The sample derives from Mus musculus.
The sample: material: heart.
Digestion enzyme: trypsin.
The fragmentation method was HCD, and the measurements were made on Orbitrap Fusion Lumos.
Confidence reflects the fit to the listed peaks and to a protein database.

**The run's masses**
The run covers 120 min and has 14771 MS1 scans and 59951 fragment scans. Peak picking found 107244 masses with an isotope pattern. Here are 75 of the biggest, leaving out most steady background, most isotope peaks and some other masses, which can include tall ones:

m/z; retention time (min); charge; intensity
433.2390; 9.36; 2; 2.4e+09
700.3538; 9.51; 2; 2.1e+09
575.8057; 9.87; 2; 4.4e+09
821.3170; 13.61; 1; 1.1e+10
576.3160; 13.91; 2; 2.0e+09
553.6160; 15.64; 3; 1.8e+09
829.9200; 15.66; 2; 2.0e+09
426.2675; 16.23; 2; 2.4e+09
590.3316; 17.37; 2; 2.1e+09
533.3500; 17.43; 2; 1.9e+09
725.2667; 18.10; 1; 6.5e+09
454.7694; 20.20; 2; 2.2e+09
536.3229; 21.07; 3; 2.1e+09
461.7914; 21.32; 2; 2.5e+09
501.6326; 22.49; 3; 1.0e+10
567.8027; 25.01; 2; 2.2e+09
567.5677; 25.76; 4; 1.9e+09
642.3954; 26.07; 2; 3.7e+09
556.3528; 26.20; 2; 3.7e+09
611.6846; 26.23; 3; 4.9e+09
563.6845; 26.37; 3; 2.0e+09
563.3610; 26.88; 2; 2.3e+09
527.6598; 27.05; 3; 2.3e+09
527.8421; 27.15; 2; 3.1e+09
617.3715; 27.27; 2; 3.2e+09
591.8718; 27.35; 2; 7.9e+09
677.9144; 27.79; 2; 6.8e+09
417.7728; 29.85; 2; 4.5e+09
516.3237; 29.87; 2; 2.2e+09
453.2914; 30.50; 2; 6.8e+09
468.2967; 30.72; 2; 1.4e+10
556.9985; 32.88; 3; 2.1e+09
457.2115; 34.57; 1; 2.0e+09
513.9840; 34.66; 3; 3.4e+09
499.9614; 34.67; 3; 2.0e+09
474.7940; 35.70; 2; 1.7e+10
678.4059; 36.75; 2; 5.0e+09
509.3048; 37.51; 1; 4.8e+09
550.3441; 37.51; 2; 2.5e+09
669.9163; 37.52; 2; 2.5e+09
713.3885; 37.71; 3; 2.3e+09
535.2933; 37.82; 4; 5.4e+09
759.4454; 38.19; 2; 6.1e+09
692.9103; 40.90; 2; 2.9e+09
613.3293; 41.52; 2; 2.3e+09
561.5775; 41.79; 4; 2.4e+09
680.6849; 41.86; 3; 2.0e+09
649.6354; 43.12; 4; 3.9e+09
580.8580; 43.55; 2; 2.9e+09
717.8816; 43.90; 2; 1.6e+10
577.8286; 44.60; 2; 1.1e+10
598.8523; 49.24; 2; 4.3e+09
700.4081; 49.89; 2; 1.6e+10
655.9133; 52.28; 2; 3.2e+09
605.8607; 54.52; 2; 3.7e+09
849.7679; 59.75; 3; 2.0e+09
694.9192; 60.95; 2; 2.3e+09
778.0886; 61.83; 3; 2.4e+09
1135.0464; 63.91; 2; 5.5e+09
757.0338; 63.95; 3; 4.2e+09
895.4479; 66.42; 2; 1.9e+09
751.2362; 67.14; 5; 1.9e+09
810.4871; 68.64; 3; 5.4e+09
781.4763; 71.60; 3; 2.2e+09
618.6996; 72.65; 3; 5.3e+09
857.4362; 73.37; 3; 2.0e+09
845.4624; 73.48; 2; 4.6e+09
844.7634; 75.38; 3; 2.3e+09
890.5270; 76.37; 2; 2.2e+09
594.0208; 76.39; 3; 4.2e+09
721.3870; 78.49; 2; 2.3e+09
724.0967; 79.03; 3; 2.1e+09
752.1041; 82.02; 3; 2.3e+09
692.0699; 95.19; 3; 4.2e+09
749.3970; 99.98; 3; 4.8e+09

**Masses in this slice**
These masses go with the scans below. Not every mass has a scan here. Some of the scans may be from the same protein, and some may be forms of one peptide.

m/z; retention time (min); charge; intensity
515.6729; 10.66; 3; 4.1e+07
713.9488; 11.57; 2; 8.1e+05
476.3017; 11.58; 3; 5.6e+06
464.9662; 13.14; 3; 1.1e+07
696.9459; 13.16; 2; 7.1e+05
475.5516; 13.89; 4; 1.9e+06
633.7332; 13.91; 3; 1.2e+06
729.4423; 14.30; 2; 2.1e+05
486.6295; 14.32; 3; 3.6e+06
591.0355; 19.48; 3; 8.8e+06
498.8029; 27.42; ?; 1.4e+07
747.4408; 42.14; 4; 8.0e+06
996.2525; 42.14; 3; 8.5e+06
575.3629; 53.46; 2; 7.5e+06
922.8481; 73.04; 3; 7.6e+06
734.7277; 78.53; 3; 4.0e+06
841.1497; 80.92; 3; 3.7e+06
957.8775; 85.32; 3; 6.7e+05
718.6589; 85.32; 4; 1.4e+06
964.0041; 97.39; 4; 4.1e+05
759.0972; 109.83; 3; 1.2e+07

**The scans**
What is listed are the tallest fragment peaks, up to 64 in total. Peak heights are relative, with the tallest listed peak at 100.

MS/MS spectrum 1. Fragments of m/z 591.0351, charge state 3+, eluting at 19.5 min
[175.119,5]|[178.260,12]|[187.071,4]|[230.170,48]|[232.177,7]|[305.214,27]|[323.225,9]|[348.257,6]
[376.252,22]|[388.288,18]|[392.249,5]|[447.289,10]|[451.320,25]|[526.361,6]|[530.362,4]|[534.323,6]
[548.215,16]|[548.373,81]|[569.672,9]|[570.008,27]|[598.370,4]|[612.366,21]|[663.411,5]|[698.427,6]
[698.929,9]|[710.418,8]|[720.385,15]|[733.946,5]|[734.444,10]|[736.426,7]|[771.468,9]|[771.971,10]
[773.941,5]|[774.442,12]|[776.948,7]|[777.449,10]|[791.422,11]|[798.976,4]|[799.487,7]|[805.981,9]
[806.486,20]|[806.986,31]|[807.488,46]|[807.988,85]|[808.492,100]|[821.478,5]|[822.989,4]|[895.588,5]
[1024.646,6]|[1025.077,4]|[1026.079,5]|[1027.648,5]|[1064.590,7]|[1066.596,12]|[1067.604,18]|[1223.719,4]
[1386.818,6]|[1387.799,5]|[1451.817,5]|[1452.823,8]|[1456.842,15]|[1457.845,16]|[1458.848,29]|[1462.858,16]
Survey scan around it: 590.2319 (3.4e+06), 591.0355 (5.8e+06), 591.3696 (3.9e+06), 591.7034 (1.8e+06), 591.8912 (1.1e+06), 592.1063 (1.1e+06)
Leading candidate: [TMTpro]-AASGEAK[TMTpro]PK[TMTpro] (firm, 99%)
Protein: Histone H1.4 (H1-4, P43274) (or a close relative)
Peak assignments:
305.21,whole tag
348.26,a1
376.25,b1
447.29,b2
451.32,y1
526.36,y4²⁺
530.36,y2-H2O
534.32,b3
548.37,y2
612.37,b7²⁺
698.43,y8²⁺
698.93,y8²⁺+i
720.39,b5
791.42,b6
1223.72,b7

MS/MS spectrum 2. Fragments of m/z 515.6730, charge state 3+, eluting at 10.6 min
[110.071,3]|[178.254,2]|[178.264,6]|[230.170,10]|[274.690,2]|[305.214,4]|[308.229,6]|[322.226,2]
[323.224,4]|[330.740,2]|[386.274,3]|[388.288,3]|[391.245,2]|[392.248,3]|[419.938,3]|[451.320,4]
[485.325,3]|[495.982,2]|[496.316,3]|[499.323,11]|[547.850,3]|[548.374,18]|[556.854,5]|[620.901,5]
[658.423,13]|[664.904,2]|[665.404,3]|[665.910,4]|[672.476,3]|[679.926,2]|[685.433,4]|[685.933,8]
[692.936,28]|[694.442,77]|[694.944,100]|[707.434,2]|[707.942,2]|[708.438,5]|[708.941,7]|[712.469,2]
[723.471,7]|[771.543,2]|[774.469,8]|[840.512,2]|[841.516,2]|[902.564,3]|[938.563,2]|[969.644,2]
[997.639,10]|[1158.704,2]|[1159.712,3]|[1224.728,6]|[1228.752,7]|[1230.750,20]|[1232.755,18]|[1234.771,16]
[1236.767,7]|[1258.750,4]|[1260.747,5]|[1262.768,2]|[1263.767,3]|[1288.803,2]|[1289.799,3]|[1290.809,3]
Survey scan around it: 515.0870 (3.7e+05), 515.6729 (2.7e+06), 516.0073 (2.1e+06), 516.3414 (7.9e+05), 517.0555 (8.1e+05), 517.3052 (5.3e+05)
Leading candidate: no confident match

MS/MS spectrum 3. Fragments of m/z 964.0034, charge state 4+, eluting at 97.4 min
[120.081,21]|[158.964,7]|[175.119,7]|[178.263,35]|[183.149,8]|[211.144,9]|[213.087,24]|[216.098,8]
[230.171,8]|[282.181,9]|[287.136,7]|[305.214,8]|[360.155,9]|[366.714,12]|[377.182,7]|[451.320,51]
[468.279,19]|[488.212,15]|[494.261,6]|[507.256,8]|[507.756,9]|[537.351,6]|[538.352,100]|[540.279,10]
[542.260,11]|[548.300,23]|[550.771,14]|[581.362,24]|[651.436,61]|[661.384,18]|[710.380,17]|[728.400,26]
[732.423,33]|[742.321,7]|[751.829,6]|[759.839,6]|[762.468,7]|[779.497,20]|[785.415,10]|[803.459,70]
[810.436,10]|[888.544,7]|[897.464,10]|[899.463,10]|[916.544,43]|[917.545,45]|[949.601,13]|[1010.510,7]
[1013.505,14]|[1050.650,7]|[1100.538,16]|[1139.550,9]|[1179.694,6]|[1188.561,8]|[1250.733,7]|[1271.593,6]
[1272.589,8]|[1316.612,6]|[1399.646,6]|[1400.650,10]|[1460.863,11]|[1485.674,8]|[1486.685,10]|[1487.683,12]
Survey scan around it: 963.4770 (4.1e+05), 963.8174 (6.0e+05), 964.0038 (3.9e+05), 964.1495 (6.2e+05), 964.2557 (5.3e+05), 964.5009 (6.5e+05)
Leading candidate: [TMTpro]-YLM[Oxidation]GNNSSEDSFLTANTVQPLAETGLQLSK[TMTpro] (firm, 99%)
Protein: Acyl-CoA dehydrogenase family member 11 (Acad11, Q80XL6)
Peak assignments:
120.08,imm F
183.15,internal PL-CO
211.14,internal PL
216.10,internal NT
282.18,internal PLA
287.14,internal TAN
305.21,whole tag
451.32,y1
468.28,b1
538.35,y2
581.36,b2
651.44,y3
728.40,b3
762.47,y4-NH3
779.50,y4
785.42,b4
899.46,b5
949.60,y6
1013.51,b6
1050.65,y7
1100.54,b7
1179.69,y8
1250.73,y9
1316.61,b9
1460.86,y11

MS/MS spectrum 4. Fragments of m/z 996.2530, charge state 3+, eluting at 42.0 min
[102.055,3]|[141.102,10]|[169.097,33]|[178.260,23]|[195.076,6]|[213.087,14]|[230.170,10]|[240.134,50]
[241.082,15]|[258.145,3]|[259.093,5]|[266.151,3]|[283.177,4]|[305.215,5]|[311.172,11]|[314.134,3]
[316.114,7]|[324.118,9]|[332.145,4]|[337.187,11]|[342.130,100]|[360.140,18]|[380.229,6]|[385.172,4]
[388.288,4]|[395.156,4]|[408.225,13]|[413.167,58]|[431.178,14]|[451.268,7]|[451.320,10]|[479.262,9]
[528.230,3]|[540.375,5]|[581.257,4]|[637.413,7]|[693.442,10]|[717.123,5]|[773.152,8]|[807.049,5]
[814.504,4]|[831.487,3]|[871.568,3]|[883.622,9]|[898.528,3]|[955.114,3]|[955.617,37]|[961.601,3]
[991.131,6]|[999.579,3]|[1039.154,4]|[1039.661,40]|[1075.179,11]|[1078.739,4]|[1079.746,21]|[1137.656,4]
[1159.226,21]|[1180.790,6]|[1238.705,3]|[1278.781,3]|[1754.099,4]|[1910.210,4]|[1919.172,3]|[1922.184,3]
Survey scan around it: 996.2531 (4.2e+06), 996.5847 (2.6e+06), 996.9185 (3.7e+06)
Leading candidate: [Acetyl]-SETAPAAPAAPAPAEK[TMTpro]TPVK[TMTpro]K[TMTpro] (firm, 99%)
Protein: Histone H1.4 (H1-4, P43274)
Peak assignments:
102.06,a1
141.10,internal AP-CO
169.10,internal AP
240.13,internal APA
241.08,b2-H2O
259.09,b2
266.15,internal PAP
305.22,whole tag
311.17,internal APAA
332.15,a3
337.19,internal PAAP
342.13,b3-H2O
360.14,b3
408.23,internal PAAPA
413.17,b4-H2O
431.18,b4
451.32,y1
479.26,internal PAAPAA
528.23,b5
540.38,y4²⁺
581.26,b6-H2O
807.05,y6²⁺
831.49,internal PAEK[TMTpro]T
871.57,y7²⁺
883.62,y2
898.53,internal PAPAEK[TMTpro]
955.62,y9²⁺
991.13,y10²⁺
1039.66,y11²⁺
1075.18,y12²⁺
1079.75,y4
1159.23,y14²⁺
1180.79,y5
1278.78,y17²⁺
1910.21,y9

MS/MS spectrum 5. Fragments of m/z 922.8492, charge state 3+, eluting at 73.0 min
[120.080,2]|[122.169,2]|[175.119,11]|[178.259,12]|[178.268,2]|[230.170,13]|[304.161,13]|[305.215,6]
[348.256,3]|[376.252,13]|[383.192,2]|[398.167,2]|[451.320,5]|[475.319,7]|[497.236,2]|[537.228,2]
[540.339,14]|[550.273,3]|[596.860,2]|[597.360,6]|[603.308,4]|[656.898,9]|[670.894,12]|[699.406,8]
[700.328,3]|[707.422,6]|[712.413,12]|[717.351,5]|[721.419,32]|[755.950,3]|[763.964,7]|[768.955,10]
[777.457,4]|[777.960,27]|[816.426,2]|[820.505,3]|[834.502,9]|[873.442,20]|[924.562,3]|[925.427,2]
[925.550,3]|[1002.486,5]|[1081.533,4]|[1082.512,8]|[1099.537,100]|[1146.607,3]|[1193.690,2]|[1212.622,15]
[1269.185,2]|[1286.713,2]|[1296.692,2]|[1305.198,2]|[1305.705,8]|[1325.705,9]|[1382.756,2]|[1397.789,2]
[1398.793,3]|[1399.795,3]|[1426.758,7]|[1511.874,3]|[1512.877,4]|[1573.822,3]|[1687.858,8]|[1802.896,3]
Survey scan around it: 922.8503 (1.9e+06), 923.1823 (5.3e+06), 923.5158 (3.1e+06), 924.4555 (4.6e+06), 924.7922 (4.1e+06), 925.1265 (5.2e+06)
Leading candidate: [TMTpro]-AVGK[TMTpro]DNFTLIPEGVNGIEER (firm, 99%)
Protein: Dihydropyrimidinase-related protein 1 (Crmp1, P97427) (or a close relative)
Peak assignments:
120.08,imm F
175.12,y1
304.16,y2
305.22,whole tag
348.26,a1
376.25,b1
383.19,internal PEGV
475.32,b2
497.24,internal PEGVN
540.34,b5²⁺
550.27,y10²⁺
597.36,b6²⁺
603.31,y5
670.89,b7²⁺
700.33,y6-NH3
712.41,b8-H2O²⁺
717.35,y6
721.42,b8²⁺
768.96,b9-H2O²⁺
777.96,b9²⁺
816.43,y7
834.50,b10²⁺
873.44,y8
1002.49,y9
1081.53,y10-H2O
1082.51,y10-NH3
1099.54,y10
1146.61,y18²⁺
1212.62,y11
1325.71,y12
1426.76,y13
1573.82,y14
1687.86,y15
1802.90,y16

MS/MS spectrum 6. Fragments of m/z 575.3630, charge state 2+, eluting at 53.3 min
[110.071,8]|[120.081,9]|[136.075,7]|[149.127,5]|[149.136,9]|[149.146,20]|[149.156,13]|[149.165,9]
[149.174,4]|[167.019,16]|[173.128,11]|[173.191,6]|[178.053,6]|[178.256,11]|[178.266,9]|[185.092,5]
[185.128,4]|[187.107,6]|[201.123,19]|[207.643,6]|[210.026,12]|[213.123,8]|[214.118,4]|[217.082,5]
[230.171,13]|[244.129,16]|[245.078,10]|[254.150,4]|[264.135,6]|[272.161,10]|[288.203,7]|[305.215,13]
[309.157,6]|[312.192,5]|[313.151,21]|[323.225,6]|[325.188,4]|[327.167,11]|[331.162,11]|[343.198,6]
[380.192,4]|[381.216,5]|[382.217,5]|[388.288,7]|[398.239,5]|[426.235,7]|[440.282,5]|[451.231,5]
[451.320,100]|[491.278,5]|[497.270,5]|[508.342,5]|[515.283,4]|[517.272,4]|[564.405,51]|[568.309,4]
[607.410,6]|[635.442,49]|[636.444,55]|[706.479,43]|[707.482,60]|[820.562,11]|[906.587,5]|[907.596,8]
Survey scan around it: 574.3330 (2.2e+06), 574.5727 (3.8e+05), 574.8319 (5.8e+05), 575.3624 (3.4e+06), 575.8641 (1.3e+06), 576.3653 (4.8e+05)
Leading candidate: SGVSLAALK[TMTpro] (firm, 99%)
Protein: Histone H1.4 (H1-4, P43274) (or a close relative)
Peak assignments:
244.13,b3
254.15,internal SLA-H2O
272.16,internal SLA
305.22,whole tag
313.15,b4-H2O
331.16,b4
343.20,internal SLAA
426.24,b5-H2O
451.32,y1
497.27,b6-H2O
515.28,b6
564.41,y2
568.31,b7-H2O
635.44,y3
706.48,y4
906.59,y6

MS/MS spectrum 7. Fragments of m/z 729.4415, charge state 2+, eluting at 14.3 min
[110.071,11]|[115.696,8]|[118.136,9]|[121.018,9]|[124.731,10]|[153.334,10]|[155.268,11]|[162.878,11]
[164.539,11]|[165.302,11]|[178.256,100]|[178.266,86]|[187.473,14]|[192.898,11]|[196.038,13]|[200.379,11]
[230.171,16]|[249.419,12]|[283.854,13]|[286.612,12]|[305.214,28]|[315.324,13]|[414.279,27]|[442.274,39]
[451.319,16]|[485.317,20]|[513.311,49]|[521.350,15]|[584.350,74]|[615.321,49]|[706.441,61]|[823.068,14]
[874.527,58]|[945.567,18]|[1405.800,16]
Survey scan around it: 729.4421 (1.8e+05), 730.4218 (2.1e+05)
Leading candidate: [TMTpro]-HAAPAPSAK[TMTpro] (firm, 99%)
Protein: Dihydropyrimidinase-related protein 1 (Crmp1, P97427)
Peak assignments:
110.07,imm H
305.21,whole tag
414.28,a1
442.27,b1
451.32,y1
485.32,a2
513.31,b2
584.35,b3
706.44,y4
874.53,y6
945.57,y7

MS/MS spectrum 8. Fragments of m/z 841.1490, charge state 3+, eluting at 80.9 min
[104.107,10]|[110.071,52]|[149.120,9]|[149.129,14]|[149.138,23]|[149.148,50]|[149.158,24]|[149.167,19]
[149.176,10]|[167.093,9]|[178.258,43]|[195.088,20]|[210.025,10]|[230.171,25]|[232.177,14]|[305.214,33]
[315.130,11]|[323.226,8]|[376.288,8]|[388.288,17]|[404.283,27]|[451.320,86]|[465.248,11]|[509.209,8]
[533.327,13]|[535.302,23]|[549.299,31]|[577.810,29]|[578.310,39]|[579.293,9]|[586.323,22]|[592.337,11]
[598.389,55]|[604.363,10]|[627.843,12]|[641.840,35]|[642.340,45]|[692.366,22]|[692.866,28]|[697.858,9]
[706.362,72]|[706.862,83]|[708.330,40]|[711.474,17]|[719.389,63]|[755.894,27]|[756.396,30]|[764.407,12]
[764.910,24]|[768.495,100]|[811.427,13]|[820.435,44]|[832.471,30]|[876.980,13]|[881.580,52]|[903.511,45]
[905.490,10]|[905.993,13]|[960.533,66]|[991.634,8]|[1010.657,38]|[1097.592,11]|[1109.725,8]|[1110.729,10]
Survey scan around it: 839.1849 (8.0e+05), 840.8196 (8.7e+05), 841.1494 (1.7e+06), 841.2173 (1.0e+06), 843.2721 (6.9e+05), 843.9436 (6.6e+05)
Leading candidate: no reliable match

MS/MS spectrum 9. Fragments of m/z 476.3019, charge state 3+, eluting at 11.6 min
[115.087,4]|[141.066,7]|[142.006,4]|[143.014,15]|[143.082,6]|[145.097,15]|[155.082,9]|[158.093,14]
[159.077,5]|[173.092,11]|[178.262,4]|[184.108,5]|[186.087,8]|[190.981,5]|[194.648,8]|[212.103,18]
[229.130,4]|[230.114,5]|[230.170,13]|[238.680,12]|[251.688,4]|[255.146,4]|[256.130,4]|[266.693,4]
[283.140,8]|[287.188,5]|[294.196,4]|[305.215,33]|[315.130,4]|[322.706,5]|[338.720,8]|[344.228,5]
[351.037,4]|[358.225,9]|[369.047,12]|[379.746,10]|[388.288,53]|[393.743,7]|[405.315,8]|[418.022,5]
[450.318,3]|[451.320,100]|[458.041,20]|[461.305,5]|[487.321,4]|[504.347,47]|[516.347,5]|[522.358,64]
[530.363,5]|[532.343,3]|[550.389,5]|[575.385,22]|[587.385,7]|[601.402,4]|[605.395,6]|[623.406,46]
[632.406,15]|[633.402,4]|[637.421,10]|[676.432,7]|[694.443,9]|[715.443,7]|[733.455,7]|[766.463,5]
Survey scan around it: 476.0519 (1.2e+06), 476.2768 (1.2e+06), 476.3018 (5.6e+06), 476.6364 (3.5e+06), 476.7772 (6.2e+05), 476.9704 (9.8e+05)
Leading candidate: K[TMTpro]AAGTATAK[TMTpro] (good, 90%) / [TMTpro]-KAAGTATAK[TMTpro] (speculative, 5%)
Protein: Histone H1.4 (H1-4, P43274)
Peak assignments (first sequence):
115.09,internal AA-CO
141.07,internal GT-H2O
143.08,internal AA
145.10,internal TA-CO
155.08,internal TA-H2O
159.08,internal GT
173.09,internal TA
212.10,internal AGT-H2O
230.11,internal AGT
305.22,whole tag
338.72,y4-H2O²⁺
358.23,b5-H2O²⁺
393.74,b6-H2O²⁺
405.32,a1
451.32,y1
487.32,b2-NH3
504.35,b2
522.36,y2
575.39,b3
605.40,y3-H2O
623.41,y3
632.41,b4
676.43,y4-H2O
694.44,y4
715.44,b5-H2O
733.46,b5

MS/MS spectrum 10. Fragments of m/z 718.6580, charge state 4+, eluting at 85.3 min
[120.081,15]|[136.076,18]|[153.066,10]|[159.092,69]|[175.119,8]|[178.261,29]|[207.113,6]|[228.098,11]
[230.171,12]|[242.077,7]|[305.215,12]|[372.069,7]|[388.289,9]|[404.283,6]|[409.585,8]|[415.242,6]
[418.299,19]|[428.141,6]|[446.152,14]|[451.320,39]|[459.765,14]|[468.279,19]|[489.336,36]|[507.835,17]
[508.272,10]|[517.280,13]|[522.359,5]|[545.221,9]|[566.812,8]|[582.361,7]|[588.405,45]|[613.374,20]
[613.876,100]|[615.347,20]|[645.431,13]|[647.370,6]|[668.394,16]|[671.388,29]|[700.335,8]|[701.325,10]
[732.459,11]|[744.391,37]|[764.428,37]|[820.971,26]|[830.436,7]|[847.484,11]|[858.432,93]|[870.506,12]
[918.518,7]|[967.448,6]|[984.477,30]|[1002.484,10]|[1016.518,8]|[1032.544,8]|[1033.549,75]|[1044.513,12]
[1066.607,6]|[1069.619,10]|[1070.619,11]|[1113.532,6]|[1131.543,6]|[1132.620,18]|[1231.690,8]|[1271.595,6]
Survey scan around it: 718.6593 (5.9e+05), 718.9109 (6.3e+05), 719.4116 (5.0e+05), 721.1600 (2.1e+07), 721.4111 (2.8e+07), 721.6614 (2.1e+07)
Leading candidate: [TMTpro]-IAVGSDADVVIWDPDK[TMTpro]MK[TMTpro] (firm, 99%)
Protein: Dihydropyrimidinase-related protein 1 (Crmp1, P97427)
Peak assignments:
159.09,imm W
305.22,whole tag
409.59,y5³⁺
418.30,b1
451.32,y1
489.34,b2
507.84,y3²⁺
582.36,y2
588.41,b3
613.88,y5²⁺
645.43,b4
671.39,y6²⁺
732.46,b5
764.43,y7²⁺
820.97,y8²⁺
847.48,b6
870.51,y9²⁺
918.52,b7
1033.55,b8
1132.62,b9
1231.69,b10

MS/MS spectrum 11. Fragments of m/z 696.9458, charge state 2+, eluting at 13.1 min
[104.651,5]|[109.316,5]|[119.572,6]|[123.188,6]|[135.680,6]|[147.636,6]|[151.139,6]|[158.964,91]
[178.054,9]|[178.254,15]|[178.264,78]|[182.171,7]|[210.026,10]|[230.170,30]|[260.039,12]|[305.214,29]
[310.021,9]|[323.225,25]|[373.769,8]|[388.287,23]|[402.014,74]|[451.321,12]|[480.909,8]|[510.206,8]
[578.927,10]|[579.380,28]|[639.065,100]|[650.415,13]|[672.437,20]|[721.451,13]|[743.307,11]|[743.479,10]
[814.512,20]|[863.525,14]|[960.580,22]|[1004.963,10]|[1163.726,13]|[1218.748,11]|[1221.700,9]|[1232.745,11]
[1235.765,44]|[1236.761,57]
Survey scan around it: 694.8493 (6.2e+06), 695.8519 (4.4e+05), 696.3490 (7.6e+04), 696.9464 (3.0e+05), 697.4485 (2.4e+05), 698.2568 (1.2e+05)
Leading candidate: K[TMTpro]PAAAAGAK[TMTpro] (good, 85%) / [TMTpro]-KPAAAAGAK[TMTpro] (speculative, 5%)
Protein: Histone H1.4 (H1-4, P43274) (or a close relative)
Peak assignments (first sequence):
305.21,whole tag
451.32,y1
579.38,y3
650.42,y4
672.44,b4
721.45,y5
743.48,b5
814.51,b6
863.53,y7
960.58,y8

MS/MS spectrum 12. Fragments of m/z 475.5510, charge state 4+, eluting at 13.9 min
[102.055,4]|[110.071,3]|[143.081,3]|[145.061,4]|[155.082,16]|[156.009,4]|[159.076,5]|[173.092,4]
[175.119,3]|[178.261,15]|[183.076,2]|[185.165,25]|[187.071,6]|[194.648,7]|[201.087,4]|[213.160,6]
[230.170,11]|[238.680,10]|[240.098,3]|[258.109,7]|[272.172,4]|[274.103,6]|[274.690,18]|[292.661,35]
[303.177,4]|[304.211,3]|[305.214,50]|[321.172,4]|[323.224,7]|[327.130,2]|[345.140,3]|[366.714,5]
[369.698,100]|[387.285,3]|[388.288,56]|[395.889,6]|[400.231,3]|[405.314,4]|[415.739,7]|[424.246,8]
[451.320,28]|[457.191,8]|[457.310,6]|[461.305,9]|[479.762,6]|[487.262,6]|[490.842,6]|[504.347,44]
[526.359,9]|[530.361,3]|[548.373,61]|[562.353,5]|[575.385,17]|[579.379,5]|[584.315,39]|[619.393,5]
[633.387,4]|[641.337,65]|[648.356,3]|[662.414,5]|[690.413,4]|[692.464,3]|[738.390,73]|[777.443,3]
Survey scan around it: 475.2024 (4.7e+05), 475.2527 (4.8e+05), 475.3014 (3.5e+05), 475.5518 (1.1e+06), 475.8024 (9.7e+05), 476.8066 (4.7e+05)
Compared with scan 1, the neutral mass is about 128.09 Da heavier. The peaks in common include that scan's y1, y2 and y4²⁺. Shifted by that mass: that scan's b1 to 504.35 (b2 here), b2 to 575.39 (b3 here), b3 to 662.41 (b4 here).
Leading candidate: K[TMTpro]AASGEAK[TMTpro]PK[TMTpro] (good, 90%)
Protein: Histone H1.4 (H1-4, P43274) (or a close relative)
Peak assignments:
102.06,imm E
240.10,internal GEA-H2O
258.11,internal GEA
274.10,internal SGE
274.69,y2²⁺
305.21,whole tag
345.14,internal ASGE
405.31,a1
415.74,b6-H2O²⁺
451.32,y1
490.84,y3²⁺
504.35,b2
526.36,y4²⁺
530.36,y2-H2O
548.37,y2
575.39,b3
619.39,y6²⁺
633.39,internal EAK[TMTpro]
662.41,b4
690.41,internal GEAK[TMTpro]

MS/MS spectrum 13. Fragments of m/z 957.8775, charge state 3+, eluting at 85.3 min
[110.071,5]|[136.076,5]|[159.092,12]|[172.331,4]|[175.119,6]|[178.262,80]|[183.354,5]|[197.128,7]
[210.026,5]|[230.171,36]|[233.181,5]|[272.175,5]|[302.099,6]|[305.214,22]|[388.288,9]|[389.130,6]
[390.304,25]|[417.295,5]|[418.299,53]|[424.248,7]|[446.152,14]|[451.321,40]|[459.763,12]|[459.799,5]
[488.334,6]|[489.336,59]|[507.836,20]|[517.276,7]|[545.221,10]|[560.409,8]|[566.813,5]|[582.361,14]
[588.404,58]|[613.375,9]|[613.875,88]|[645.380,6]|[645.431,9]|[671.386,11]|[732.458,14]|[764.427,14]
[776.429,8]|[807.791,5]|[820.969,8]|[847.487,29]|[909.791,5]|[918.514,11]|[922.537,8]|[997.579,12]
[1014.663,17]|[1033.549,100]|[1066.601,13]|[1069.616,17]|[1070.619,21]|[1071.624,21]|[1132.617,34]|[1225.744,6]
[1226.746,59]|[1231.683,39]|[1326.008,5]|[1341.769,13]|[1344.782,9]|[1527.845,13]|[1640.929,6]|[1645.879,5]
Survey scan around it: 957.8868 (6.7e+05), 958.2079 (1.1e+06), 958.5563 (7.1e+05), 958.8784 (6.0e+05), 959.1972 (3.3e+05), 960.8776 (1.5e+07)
The same neutral mass as scan 10, in a different charge state and at about the same time. The peaks in common include scan 10's b10, y1, y2, y3²⁺, y5²⁺, y6²⁺, y7²⁺ and y8²⁺.
Leading candidate: [TMTpro]-IAVGSDADVVIWDPDK[TMTpro]MK[TMTpro] (firm, 99%)
Protein: Dihydropyrimidinase-related protein 1 (Crmp1, P97427)
Peak assignments:
159.09,imm W
302.10,internal DAD
305.21,whole tag
389.13,internal SDAD
390.30,a1
418.30,b1
451.32,y1
489.34,b2
507.84,y3²⁺
560.41,a3
582.36,y2
588.40,b3
613.88,y5²⁺
645.43,b4
671.39,y6²⁺
732.46,b5
764.43,y7²⁺
776.43,internal PDK[TMTpro]M
820.97,y8²⁺
847.49,b6
918.51,b7
1014.66,y3
1033.55,b8
1132.62,b9
1226.75,y5
1231.68,b10
1341.77,y6
1527.85,y7
1640.93,y8
1645.88,b13

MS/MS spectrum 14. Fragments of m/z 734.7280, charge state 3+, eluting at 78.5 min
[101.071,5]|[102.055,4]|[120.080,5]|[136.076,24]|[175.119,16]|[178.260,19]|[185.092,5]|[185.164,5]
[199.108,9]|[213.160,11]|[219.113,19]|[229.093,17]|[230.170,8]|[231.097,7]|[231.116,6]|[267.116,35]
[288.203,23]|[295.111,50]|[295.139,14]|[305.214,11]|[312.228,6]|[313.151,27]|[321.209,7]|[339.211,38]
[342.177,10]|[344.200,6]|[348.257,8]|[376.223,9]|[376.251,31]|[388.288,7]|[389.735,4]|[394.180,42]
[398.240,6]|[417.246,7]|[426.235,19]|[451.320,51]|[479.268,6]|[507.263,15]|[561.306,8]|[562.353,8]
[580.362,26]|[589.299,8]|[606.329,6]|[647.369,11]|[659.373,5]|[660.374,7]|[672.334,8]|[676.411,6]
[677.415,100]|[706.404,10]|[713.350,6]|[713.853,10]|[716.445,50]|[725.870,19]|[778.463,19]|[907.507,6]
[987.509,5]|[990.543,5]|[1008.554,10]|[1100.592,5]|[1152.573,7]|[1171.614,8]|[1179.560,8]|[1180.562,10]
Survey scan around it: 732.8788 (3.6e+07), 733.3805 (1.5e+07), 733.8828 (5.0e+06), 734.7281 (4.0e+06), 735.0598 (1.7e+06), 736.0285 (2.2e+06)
Leading candidate: YMVLVPSQLYTETPEK[TMTpro] (firm, 99%)
Protein: Murinoglobulin-1 (Mug1, P28665) (or a close relative)
Peak assignments:
101.07,imm Q
102.06,imm E
136.08,imm Y
185.09,internal PS
185.16,internal VL-CO
199.11,internal TP
213.16,internal VL
231.10,internal TE
231.12,internal MV
267.12,a2
295.11,b2
295.14,internal PSQ-H2O
305.21,whole tag
312.23,internal VLV
313.15,internal PSQ
339.21,y3²⁺
344.20,internal MVL
389.74,y4²⁺
394.18,b3
426.24,internal PSQL
451.32,y1
479.27,a4
507.26,b4
562.35,y2-H2O
580.36,y2
589.30,internal PSQLY
606.33,b5
677.42,y3
778.46,y4
907.51,y5
990.54,y6-H2O
1008.55,y6
1171.61,y7

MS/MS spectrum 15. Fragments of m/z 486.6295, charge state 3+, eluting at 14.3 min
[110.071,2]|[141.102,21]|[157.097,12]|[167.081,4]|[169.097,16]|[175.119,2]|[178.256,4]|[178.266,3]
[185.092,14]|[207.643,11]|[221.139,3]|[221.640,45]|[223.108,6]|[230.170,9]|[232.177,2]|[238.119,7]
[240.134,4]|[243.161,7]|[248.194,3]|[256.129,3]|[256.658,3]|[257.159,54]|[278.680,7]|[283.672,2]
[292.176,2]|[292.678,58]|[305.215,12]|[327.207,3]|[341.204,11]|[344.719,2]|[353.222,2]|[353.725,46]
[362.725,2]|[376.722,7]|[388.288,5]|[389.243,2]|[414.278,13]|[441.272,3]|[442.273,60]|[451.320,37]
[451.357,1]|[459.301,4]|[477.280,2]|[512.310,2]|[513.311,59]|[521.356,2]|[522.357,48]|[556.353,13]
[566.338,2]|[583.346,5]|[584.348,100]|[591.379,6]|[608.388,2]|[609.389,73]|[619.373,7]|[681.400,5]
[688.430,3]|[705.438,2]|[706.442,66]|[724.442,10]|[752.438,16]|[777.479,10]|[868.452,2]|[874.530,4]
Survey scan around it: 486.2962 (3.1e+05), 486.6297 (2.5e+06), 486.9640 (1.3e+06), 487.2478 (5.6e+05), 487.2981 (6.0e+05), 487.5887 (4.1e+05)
The same neutral mass as scan 7, at another charge and at about the same time. The peaks in common include scan 7's b1, b2, b3, y1, y4 and y6.
Leading candidate: [TMTpro]-HAAPAPSAK[TMTpro] (firm, 99%)
Protein: Dihydropyrimidinase-related protein 1 (Crmp1, P97427)
Peak assignments:
110.07,imm H
141.10,internal AP-CO
157.10,internal PS-CO
167.08,internal PS-H2O
169.10,internal AP
185.09,internal PS
221.64,b1²⁺
238.12,internal APS-H2O
240.13,internal AAP
256.13,internal APS
257.16,b2²⁺
283.67,b3-H2O²⁺
292.68,b3²⁺
305.22,whole tag
341.20,b4²⁺
344.72,y4-H2O²⁺
353.73,y4²⁺
376.72,b5²⁺
389.24,y5²⁺
414.28,a1
442.27,b1
451.32,y1
513.31,b2
522.36,y2
556.35,a3
566.34,b3-H2O
584.35,b3
591.38,y3-H2O
609.39,y3
681.40,b4
688.43,y4-H2O
706.44,y4
724.44,a5
752.44,b5
777.48,y5
874.53,y6

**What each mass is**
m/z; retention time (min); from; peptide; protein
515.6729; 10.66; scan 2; unlabelled; -
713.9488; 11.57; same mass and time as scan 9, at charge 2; K[TMTpro]AAGTATAK[TMTpro] (site uncertain); H1-4
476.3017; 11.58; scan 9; K[TMTpro]AAGTATAK[TMTpro] (site uncertain); H1-4
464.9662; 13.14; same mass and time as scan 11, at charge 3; K[TMTpro]PAAAAGAK[TMTpro] (site uncertain); H1-4 (or a close relative)
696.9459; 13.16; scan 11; K[TMTpro]PAAAAGAK[TMTpro] (site uncertain); H1-4 (or a close relative)
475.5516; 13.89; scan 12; K[TMTpro]AASGEAK[TMTpro]PK[TMTpro]; H1-4 (or a close relative)
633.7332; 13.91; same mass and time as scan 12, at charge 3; K[TMTpro]AASGEAK[TMTpro]PK[TMTpro]; H1-4 (or a close relative)
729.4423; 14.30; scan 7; [TMTpro]-HAAPAPSAK[TMTpro]; Crmp1
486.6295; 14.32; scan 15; [TMTpro]-HAAPAPSAK[TMTpro]; Crmp1
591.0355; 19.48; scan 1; [TMTpro]-AASGEAK[TMTpro]PK[TMTpro]; H1-4 (or a close relative)
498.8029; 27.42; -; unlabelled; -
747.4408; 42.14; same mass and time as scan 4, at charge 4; [Acetyl]-SETAPAAPAAPAPAEK[TMTpro]TPVK[TMTpro]K[TMTpro]; H1-4
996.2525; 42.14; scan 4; [Acetyl]-SETAPAAPAAPAPAEK[TMTpro]TPVK[TMTpro]K[TMTpro]; H1-4
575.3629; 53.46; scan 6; SGVSLAALK[TMTpro]; H1-4 (or a close relative)
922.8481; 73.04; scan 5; [TMTpro]-AVGK[TMTpro]DNFTLIPEGVNGIEER; Crmp1 (or a close relative)
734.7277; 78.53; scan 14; YMVLVPSQLYTETPEK[TMTpro]; Mug1 (or a close relative)
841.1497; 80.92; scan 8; unlabelled; -
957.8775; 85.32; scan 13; [TMTpro]-IAVGSDADVVIWDPDK[TMTpro]MK[TMTpro]; Crmp1
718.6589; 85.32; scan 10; [TMTpro]-IAVGSDADVVIWDPDK[TMTpro]MK[TMTpro]; Crmp1
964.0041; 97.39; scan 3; [TMTpro]-YLM[Oxidation]GNNSSEDSFLTANTVQPLAETGLQLSK[TMTpro]; Acad11
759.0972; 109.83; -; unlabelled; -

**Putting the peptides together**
- Scans 1, 4, 6, 9, 11 and 12: 6 peptides of Histone H1.4 (H1-4, P43274). These scans cover residues 2-22, 55-63, 110-119, 140-148 and 160-168 of its 219 residues. 4 of the peptides could also come from a close relative.
- Scans 5, 7, 10, 13 and 15: 3 peptides of Dihydropyrimidinase-related protein 1 (Crmp1, P97427). These scans cover residues 342-361, 401-418 and 512-520 of its 572 residues. 1 of the peptides could also come from a close relative.